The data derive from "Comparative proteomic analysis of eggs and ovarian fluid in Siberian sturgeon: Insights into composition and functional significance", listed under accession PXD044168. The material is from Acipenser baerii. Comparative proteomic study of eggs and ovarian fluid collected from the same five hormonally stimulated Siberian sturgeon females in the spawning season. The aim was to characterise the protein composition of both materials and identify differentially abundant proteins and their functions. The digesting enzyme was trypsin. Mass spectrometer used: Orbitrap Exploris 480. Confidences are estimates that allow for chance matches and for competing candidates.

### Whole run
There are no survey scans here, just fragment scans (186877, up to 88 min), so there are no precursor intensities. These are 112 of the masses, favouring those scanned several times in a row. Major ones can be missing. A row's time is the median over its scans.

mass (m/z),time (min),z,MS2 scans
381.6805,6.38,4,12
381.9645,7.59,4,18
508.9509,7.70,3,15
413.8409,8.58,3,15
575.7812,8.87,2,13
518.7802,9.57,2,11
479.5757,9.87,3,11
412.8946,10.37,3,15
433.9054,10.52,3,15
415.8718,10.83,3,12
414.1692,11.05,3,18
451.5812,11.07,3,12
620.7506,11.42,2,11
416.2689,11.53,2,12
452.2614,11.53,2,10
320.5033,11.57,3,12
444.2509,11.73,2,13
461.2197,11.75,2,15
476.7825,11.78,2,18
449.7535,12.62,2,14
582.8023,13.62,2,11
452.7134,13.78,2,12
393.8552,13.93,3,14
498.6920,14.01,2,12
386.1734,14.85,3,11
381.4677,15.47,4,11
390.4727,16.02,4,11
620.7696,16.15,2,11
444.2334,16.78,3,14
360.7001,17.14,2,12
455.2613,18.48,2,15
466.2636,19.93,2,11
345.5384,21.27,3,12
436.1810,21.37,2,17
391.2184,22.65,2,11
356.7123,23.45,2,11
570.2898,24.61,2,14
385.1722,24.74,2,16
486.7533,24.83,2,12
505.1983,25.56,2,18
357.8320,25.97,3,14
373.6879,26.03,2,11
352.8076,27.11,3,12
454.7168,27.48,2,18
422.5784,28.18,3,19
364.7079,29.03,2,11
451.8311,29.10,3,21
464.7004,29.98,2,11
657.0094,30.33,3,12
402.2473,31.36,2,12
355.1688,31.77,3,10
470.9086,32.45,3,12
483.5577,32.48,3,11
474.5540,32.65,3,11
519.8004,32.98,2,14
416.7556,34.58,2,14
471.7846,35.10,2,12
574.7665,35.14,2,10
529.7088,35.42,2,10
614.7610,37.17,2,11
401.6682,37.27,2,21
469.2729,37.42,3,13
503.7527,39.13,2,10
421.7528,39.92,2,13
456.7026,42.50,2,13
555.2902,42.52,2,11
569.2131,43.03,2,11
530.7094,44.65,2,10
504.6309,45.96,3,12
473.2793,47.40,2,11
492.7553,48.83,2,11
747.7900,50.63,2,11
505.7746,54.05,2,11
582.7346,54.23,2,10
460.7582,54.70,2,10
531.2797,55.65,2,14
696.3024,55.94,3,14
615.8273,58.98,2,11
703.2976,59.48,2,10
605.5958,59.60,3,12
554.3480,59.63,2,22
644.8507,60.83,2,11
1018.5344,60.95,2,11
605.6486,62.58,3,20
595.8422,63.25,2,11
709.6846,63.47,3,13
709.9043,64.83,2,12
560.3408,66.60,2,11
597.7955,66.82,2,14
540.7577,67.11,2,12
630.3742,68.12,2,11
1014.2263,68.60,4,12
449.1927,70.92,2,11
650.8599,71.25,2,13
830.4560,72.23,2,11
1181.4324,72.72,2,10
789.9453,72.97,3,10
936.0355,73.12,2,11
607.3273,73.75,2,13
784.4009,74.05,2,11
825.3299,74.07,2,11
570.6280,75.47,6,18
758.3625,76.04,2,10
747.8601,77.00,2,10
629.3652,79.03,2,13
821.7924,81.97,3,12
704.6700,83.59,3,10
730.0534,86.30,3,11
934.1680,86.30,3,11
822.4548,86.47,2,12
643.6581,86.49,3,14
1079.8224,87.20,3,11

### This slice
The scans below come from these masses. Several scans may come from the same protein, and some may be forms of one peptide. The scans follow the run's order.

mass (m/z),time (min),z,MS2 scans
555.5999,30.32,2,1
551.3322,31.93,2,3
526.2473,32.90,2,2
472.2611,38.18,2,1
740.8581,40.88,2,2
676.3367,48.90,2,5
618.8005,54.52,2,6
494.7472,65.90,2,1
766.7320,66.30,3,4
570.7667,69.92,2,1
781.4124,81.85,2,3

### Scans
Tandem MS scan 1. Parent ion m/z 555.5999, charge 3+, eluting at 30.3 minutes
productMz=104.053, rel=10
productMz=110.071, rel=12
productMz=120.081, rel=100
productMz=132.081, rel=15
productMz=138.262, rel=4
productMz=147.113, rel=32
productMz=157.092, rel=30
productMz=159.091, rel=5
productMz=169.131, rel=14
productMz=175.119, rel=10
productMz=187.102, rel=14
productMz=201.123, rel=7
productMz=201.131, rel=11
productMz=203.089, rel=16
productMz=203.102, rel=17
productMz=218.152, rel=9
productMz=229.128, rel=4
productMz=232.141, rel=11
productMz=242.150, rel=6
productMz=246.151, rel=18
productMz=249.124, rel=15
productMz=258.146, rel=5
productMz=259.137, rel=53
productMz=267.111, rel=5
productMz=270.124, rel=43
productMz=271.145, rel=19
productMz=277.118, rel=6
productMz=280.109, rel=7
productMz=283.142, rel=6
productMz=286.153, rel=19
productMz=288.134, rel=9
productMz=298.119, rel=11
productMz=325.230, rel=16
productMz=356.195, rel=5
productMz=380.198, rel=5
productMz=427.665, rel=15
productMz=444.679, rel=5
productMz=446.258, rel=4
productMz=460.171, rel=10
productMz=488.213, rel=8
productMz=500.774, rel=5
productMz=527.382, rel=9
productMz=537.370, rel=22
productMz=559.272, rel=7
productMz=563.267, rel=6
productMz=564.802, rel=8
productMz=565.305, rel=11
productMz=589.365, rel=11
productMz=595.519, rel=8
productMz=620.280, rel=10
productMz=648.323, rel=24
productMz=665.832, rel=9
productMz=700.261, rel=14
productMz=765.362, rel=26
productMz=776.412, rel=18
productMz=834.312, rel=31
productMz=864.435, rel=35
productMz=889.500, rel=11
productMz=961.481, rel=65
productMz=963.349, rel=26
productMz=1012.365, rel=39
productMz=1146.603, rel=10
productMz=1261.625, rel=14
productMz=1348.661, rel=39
Suggested sequence: EWSDEQLKSDDLAK as its M+1 isotope (0.99)
Source protein: peptidylprolyl isomerase (FKBP3, A0AAD8CXZ1, Acipenser oxyrinchus)
Peak labels:
- y1, 147.113
- W immonium, 159.091
- y2-17, 201.123
- y2, 218.152
- a2, 288.134
- b2-18, 298.119
- y7-17^2, 380.198
- y4, 446.258
- SDEQ internal, 460.171
- y9-17^2, 500.774
- y10-18^2, 564.802
- y10-18^2+i, 565.305
- y6, 648.323
- y12-18^2, 665.832
- y7, 776.412
- y8, 889.500
- y10, 1146.603
- y11, 1261.625
- y12, 1348.661

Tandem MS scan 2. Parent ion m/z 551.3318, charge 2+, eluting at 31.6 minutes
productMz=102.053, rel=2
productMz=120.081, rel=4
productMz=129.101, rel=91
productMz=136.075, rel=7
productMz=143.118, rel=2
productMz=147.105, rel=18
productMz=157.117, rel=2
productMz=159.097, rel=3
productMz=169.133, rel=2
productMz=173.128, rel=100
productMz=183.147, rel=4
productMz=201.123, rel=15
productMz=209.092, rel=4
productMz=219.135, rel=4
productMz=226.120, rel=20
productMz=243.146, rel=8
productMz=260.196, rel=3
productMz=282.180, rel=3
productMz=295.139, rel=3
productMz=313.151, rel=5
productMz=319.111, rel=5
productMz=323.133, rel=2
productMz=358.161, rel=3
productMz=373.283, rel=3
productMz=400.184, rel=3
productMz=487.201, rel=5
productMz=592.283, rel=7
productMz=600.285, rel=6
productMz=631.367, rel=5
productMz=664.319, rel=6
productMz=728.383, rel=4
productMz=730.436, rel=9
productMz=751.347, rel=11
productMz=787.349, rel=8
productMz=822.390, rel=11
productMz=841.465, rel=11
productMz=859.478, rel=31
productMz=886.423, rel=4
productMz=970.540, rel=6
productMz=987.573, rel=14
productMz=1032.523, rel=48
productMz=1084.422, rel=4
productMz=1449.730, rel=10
Suggested sequence: LKEVEELIK as its M+1 isotope (0.99)
Source protein: Proteasome subunit alpha type (Psma4, A0AAD8D1P6, Acipenser oxyrinchus)
Peak labels:
- y1-18, 129.101
- y2, 260.196
- y3, 373.283
- y5, 631.367
- b6, 728.383
- y6, 730.436
- b7, 841.465
- y7, 859.478
- y8-17, 970.540
- y8, 987.573

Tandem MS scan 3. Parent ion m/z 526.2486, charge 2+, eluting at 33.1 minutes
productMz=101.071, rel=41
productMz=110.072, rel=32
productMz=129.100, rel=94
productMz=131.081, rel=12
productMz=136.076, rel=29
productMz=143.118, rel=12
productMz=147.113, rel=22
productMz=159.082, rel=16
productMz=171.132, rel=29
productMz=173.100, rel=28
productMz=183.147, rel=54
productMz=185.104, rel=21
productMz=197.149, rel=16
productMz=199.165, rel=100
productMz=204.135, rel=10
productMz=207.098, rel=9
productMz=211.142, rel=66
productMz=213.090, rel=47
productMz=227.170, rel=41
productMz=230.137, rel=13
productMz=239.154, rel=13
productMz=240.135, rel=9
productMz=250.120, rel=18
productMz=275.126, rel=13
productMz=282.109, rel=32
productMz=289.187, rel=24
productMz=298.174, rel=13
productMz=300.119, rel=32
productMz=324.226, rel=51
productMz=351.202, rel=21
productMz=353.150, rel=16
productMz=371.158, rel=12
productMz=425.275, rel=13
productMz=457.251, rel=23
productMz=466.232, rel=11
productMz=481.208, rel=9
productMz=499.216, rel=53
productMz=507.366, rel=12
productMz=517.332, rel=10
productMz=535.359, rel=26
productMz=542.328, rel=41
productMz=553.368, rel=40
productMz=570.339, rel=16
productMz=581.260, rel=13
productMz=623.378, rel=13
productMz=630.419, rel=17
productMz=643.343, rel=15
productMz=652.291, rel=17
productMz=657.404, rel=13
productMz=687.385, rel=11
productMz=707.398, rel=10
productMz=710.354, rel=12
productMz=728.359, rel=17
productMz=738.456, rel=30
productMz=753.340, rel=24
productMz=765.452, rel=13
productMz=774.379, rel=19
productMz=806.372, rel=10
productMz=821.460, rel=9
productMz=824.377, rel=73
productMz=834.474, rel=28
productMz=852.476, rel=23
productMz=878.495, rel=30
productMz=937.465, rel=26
Suggested sequence: not identified
Some peaks fit a peptide that may have been co-isolated: LLATADDFGK (2+), giving y1 147.113, y2 204.135, y3 351.202, y4 466.232, y5 581.260, y6 652.291, y7 753.340, y8 824.377, y9 937.465

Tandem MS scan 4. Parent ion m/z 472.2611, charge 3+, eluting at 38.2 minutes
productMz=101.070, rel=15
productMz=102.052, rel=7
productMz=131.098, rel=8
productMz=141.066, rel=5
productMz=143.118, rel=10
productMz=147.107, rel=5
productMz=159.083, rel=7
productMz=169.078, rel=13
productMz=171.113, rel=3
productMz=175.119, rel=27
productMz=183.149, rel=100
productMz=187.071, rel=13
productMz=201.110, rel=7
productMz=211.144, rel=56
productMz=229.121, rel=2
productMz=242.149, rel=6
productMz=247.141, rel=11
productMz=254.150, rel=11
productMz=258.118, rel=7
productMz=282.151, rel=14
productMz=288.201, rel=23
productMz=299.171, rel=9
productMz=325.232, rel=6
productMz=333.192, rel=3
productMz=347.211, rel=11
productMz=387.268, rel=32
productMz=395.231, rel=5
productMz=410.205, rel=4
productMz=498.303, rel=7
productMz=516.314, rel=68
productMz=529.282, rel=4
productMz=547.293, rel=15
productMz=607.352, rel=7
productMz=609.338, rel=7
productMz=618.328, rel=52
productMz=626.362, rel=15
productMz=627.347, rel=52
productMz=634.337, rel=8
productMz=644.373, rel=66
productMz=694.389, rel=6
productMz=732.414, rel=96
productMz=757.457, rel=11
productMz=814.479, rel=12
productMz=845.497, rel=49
Suggested sequence: no confident match

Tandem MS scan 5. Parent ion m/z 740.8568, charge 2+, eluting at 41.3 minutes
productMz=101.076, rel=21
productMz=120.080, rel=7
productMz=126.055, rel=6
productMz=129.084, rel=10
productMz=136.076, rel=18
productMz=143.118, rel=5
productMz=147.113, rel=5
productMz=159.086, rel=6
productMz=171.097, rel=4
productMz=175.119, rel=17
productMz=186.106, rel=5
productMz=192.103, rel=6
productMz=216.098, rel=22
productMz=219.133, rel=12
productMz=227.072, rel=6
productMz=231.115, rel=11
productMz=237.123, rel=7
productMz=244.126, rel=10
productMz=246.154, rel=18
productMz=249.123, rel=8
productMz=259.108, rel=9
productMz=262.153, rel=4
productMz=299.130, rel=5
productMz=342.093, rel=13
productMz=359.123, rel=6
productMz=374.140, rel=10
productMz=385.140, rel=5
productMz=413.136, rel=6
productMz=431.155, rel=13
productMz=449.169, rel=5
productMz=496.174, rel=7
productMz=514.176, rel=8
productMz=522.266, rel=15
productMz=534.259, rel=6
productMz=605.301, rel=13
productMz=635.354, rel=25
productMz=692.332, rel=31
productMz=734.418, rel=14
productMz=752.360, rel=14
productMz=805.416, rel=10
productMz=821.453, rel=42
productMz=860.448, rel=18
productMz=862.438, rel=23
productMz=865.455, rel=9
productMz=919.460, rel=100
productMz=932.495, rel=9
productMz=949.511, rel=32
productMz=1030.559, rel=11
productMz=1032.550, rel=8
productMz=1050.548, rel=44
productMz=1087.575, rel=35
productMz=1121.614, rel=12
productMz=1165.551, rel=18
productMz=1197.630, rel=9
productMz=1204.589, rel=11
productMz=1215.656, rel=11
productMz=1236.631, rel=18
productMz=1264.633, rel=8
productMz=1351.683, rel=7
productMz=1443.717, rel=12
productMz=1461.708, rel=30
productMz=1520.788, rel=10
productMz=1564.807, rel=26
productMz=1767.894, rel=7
Suggested sequence: EFDGIGGLSGGGATSR (0.99)
Source protein: Galactocerebrosidase (galc, A0AAD8D1B7, Acipenser oxyrinchus)
Peak labels:
- F immonium, 120.080
- y1, 175.119
- a2, 249.123
- b2-18, 259.108
- y2, 262.153
- b3-18, 374.140
- b4-18, 431.155
- b4, 449.169
- y7, 605.301
- y8, 692.332
- y9, 805.416
- y10, 862.438
- y11, 919.460
- y12, 1032.550
- y14, 1204.589
Apparently also in the isolation window: QDDATQSVIFEAR (2+), giving y2 246.154, b3 359.123, y4 522.266, y5 635.354, y6 734.418, y7 821.453, y8 949.511

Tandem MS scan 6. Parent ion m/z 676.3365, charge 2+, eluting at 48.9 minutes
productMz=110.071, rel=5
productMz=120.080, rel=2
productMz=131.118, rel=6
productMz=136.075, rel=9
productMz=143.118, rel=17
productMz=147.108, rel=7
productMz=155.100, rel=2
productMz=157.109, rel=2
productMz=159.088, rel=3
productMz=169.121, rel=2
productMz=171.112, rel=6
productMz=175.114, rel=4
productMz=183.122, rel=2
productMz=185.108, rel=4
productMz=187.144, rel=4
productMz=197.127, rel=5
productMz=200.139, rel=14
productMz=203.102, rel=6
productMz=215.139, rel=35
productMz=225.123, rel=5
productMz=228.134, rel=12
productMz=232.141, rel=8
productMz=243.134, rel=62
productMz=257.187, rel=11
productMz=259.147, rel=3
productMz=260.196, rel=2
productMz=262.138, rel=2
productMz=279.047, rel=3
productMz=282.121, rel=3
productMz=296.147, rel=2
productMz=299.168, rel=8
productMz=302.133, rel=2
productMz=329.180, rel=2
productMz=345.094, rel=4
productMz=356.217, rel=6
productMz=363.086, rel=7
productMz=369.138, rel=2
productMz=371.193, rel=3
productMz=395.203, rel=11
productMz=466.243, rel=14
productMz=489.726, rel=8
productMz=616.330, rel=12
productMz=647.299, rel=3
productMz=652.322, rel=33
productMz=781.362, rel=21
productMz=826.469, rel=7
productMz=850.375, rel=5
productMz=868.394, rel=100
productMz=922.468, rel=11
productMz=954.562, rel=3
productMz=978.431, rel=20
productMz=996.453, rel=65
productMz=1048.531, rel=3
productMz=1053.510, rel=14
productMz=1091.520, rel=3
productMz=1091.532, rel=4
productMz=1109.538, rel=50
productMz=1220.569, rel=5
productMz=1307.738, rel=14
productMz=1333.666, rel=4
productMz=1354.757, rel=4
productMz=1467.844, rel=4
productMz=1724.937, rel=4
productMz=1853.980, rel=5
Suggested sequence: LEIQSEWAYGR (0.99)
Source protein: peptidylprolyl isomerase (FKBP3, A0AAD8CXZ1, Acipenser oxyrinchus)
Peak labels:
- Y immonium, 136.075
- y1-18, 157.109
- a2, 215.139
- b2-18, 225.123
- y2, 232.141
- b2, 243.134
- IQS internal, 329.180
- b3, 356.217
- EIQ internal, 371.193
- y3, 395.203
- y4, 466.243
- y8-18^2, 489.726
- y5, 652.322
- y6, 781.362
- y7, 868.394
- y8, 996.453
- y9-18, 1091.532
- y9, 1109.538
- y10-18, 1220.569

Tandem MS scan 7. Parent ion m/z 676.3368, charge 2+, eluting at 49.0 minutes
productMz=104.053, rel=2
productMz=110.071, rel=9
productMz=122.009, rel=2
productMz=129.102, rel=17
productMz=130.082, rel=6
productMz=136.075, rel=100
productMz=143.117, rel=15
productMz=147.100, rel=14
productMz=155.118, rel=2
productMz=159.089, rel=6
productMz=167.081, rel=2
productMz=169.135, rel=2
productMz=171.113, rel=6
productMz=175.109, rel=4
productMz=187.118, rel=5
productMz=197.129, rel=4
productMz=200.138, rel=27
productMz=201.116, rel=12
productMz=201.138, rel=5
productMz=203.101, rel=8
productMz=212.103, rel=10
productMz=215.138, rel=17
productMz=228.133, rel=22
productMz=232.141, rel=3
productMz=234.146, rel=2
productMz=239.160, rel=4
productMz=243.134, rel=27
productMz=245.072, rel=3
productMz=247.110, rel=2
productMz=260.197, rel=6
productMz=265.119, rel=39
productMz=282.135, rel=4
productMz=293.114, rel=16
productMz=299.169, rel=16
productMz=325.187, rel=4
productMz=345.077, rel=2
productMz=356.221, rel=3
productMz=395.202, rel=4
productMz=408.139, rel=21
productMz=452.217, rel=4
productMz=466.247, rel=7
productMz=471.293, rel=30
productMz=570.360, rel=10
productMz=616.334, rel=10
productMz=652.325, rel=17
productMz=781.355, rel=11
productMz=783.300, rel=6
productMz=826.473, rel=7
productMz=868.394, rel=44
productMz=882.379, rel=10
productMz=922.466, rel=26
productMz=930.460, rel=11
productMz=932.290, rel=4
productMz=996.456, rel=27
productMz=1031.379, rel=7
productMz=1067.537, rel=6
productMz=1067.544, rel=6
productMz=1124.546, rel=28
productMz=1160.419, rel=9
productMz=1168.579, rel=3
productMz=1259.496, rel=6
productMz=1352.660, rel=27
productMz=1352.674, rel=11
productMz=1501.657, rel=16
Same precursor as scan 6 and at about the same time. Shared peaks include scan 6's b3, y2, y3, y4, y5, y6, y7 and y8.
Suggested sequence: LEIQSEWAYGR (0.99)
Source protein: peptidylprolyl isomerase (FKBP3, A0AAD8CXZ1, Acipenser oxyrinchus)
Peak labels:
- Y immonium, 136.075
- W immonium, 159.089
- a2, 215.138
- y2, 232.141
- b2, 243.134
- b3, 356.221
- y3, 395.202
- y4, 466.247
- y5, 652.325
- y6, 781.355
- y7, 868.394
- y8, 996.456

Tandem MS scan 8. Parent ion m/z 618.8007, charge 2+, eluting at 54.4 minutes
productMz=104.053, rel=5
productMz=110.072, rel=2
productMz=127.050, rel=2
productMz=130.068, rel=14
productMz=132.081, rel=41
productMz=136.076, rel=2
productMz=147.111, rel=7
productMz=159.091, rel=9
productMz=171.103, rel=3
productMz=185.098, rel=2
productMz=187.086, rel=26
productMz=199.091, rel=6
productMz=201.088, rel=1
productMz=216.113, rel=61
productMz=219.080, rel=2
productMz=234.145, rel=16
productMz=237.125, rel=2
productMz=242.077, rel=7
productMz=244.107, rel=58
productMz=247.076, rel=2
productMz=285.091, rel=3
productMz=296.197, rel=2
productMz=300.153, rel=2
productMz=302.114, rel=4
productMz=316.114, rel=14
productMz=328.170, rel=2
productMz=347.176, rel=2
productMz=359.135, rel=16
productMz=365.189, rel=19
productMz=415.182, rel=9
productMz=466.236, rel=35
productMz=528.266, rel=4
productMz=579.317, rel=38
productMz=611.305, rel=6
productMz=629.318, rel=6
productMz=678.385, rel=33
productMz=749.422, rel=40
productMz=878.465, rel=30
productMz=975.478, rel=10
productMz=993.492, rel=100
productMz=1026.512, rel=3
Suggested sequence: GWDEAVLTMSK (0.99)
Source protein: peptidylprolyl isomerase (FKBP3, A0AAD8CXZ1, Acipenser oxyrinchus)
Peak labels:
- M immonium, 104.053
- y1, 147.111
- W immonium, 159.091
- EA internal, 201.088
- a2, 216.113
- MS internal, 219.080
- y2, 234.145
- b2, 244.107
- EAV internal, 300.153
- WD internal, 302.114
- DEA internal, 316.114
- y3-18, 347.176
- b3, 359.135
- y3, 365.189
- DEAV internal, 415.182
- y4, 466.236
- y5, 579.317
- y6, 678.385
- y7, 749.422
- y8, 878.465
- y9-18, 975.478
- y9, 993.492

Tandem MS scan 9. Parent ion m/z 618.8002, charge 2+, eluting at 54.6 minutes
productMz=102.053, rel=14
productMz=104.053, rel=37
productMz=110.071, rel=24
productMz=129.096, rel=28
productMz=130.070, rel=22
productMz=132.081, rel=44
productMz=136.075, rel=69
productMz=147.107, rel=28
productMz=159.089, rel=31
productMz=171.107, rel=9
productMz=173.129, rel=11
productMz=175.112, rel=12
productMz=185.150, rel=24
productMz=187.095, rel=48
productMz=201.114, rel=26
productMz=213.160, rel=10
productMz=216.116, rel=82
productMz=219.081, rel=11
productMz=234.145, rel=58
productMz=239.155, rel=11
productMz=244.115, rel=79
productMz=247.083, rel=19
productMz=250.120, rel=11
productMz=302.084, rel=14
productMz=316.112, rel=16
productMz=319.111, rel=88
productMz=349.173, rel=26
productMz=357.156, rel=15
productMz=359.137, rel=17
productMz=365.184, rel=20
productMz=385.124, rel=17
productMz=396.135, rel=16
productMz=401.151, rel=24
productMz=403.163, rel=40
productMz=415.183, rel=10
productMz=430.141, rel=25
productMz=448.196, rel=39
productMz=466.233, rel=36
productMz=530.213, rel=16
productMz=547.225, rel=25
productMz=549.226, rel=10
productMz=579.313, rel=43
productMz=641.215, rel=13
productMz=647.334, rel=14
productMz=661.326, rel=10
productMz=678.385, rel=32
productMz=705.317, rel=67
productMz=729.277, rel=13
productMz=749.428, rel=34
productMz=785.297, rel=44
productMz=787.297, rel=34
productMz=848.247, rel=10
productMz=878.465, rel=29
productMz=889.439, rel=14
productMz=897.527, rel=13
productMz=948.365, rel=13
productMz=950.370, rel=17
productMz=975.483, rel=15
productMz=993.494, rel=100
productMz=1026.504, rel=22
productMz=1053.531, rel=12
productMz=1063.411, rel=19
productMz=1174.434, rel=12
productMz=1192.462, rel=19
Same precursor as scan 8 and at about the same time. Recurring here: scan 8's y2, y3, y4, y5, y6, y7, y8 and y9.
Suggested sequence: GWDEAVLTMSK (0.99)
Source protein: peptidylprolyl isomerase (FKBP3, A0AAD8CXZ1, Acipenser oxyrinchus)
Peak labels:
- M immonium, 104.053
- a2, 216.116
- y2, 234.145
- DEA internal, 316.112
- b3, 359.137
- y3, 365.184
- DEAV internal, 415.183
- y4, 466.233
- y5, 579.313
- y6, 678.385
- y7, 749.428
- y8, 878.465
- y9-18, 975.483
- y9, 993.494

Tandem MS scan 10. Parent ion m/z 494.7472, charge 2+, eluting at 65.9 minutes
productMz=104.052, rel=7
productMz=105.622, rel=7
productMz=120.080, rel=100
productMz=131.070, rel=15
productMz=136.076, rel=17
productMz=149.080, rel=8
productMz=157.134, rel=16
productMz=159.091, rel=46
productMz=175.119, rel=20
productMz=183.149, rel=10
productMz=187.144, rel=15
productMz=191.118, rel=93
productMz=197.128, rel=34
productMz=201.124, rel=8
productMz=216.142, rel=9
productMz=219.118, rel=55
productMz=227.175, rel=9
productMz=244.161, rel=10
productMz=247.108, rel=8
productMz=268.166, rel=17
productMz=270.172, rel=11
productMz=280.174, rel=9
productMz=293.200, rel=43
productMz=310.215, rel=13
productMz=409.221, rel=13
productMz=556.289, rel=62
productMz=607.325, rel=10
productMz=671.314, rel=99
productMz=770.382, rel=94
Suggested sequence: AFVDFFSR (0.95)
Source protein: Alpha-ketoglutarate-dependent dioxygenase alkB homolog 3 (EOD39_9012, A0A662YXQ0, Acipenser ruthenus)
Peak labels:
- F immonium, 120.080
- y1, 175.119
- a2, 191.118
- y3, 409.221
- y4, 556.289
- y5, 671.314
- y6, 770.382

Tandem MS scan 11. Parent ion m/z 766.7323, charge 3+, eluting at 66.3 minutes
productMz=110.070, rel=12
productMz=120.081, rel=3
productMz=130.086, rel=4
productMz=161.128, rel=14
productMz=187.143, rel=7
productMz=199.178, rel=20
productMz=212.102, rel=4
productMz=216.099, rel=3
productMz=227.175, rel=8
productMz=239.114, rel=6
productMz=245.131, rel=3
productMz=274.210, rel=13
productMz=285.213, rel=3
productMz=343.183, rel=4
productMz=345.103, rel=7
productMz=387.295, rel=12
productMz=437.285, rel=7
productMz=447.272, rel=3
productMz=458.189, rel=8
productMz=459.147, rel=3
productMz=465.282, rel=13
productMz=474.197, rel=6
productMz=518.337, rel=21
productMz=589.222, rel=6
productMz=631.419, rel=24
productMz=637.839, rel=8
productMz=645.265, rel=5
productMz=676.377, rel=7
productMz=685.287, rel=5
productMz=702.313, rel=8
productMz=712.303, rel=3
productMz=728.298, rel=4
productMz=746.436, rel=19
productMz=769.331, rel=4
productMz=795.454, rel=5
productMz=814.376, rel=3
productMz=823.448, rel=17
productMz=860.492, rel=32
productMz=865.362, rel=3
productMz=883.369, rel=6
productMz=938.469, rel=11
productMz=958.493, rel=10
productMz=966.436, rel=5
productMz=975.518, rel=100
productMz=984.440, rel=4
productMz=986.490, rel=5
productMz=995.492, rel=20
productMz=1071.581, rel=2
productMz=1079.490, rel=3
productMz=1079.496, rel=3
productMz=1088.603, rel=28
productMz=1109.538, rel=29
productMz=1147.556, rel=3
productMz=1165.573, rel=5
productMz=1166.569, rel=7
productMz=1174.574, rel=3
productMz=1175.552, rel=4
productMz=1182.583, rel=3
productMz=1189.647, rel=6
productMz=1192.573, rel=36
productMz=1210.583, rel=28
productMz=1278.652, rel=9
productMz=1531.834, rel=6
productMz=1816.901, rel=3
Suggested sequence: no reliable match

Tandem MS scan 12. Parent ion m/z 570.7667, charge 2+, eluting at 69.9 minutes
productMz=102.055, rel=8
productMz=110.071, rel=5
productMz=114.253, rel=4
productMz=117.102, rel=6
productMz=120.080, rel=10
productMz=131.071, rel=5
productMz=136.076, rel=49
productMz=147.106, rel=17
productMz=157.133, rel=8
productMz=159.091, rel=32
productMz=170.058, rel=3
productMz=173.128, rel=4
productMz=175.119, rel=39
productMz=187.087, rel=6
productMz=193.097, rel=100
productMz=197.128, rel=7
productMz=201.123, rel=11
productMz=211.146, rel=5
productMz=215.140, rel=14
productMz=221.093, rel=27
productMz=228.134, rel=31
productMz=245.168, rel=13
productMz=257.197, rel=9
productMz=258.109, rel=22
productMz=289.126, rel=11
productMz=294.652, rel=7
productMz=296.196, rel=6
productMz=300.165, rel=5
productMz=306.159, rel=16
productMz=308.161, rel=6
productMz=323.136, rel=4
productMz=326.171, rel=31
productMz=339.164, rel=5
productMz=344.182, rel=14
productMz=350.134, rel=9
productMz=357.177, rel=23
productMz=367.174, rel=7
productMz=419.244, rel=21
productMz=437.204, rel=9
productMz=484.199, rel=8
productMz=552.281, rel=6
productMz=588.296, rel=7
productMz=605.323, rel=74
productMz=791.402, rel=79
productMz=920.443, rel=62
Suggested sequence: GYEWWLMR (0.99)
Source protein: Galactocerebrosidase (galc, A0AAD8D1B7, Acipenser oxyrinchus)
Peak labels:
- E immonium, 102.055
- Y immonium, 136.076
- W immonium, 159.091
- y1, 175.119
- a2, 193.097
- b2, 221.093
- y4-17^2, 294.652
- y2, 306.159
- b3, 350.134
- y3, 419.244
- y4-17, 588.296
- y4, 605.323
- y5, 791.402
- y6, 920.443

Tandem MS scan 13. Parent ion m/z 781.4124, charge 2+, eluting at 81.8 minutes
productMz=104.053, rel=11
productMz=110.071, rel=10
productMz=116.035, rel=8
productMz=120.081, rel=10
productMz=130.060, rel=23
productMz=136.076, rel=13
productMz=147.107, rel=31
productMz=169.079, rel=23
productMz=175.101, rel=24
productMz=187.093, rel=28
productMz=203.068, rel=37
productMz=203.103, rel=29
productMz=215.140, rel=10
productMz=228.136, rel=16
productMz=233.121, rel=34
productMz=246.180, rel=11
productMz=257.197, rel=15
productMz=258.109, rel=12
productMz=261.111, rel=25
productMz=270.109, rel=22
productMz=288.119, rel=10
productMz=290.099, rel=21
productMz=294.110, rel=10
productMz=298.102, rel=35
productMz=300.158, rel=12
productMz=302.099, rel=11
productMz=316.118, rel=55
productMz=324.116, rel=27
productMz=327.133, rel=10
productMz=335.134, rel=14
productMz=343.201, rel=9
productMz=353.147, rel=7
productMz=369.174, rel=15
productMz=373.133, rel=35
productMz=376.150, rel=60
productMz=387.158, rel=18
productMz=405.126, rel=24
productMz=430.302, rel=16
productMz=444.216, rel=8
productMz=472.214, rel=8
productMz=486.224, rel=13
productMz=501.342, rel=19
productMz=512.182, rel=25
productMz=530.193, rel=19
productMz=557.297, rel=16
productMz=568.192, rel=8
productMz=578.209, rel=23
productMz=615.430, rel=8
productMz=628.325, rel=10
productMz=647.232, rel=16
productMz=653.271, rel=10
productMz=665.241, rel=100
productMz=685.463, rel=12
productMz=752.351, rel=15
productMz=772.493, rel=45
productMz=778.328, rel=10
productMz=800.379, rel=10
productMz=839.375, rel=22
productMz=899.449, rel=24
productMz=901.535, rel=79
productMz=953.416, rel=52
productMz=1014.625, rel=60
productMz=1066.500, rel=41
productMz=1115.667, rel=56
Suggested sequence: EGEMTLESALALAVK (0.99)
Source protein: Proteasome subunit alpha type (Psma4, A0AAD8D1P6, Acipenser oxyrinchus)
Peak labels:
- M immonium, 104.053
- y2, 246.180
- a3, 288.119
- b3-18, 298.102
- b3, 316.118
- y4, 430.302
- y5, 501.342
- b5-18, 530.193
- y7, 685.463
- y8, 772.493
- y9, 901.535
- y10, 1014.625
- y11, 1115.667

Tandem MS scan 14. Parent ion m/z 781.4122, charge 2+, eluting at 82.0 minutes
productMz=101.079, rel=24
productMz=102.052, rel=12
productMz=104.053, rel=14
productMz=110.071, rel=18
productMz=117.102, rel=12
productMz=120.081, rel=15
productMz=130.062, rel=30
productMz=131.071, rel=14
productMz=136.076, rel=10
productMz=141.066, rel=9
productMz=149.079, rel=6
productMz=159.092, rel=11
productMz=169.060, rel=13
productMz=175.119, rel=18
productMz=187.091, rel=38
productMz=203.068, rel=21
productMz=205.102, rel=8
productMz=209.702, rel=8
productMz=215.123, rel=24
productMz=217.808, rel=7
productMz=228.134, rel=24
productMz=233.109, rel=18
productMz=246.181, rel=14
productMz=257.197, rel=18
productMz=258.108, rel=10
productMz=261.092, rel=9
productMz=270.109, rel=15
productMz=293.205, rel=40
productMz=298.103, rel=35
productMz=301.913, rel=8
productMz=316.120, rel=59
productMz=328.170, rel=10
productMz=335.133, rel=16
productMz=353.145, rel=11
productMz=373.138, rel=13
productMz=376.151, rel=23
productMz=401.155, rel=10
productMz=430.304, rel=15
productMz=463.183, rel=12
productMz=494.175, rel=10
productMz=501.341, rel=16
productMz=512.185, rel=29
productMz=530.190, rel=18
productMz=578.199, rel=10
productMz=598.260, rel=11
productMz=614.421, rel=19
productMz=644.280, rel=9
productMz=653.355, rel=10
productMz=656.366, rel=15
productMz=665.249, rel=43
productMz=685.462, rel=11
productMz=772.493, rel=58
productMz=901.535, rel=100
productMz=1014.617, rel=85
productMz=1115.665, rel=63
Same precursor as scan 13 and at about the same time. The peaks in common include that scan's y2, y4, y5, y7, y8, y9, y10 and y11.
Suggested sequence: EGEMTLESALALAVK (0.99)
Source protein: Proteasome subunit alpha type (Psma4, A0AAD8D1P6, Acipenser oxyrinchus)
Peak labels:
- M immonium, 104.053
- b2-18, 169.060
- y2, 246.181
- EM internal, 261.092
- b3-18, 298.103
- y4, 430.304
- y5, 501.341
- b5-18, 530.190
- y6, 614.421
- y7, 685.462
- y8, 772.493
- y9, 901.535
- y10, 1014.617
- y11, 1115.665

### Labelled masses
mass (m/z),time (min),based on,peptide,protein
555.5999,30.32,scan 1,EWSDEQLKSDDLAK as its M+1 isotope,FKBP3
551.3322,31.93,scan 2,LKEVEELIK as its M+1 isotope,Psma4
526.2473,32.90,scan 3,unknown,-
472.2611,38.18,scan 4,unknown,-
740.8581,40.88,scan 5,EFDGIGGLSGGGATSR,galc
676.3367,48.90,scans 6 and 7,LEIQSEWAYGR,FKBP3
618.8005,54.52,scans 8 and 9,GWDEAVLTMSK,FKBP3
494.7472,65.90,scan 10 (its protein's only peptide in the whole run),AFVDFFSR,Alpha-ketoglutarate-dependent dioxygenase alkB homolog 3 (A0A662YXQ0) (rests on one peptide)
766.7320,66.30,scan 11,unknown,-
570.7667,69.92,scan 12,GYEWWLMR,galc
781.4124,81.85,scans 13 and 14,EGEMTLESALALAVK,Psma4

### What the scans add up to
- Scans 1, 6, 7, 8 and 9: 3 peptides of peptidylprolyl isomerase (FKBP3, A0AAD8CXZ1, Acipenser oxyrinchus). These scans cover residues 8-21, 170-180 and 186-196 of its 220 residues.
- Scans 2, 13 and 14: 2 peptides of Proteasome subunit alpha type (Psma4, A0AAD8D1P6, Acipenser oxyrinchus). These scans cover residues 208-222 and 257-265 of its 288 residues.
- Scans 5 and 12: 2 peptides of Galactocerebrosidase (galc, A0AAD8D1B7, Acipenser oxyrinchus). These scans cover residues 47-62 and 121-128 of its 675 residues.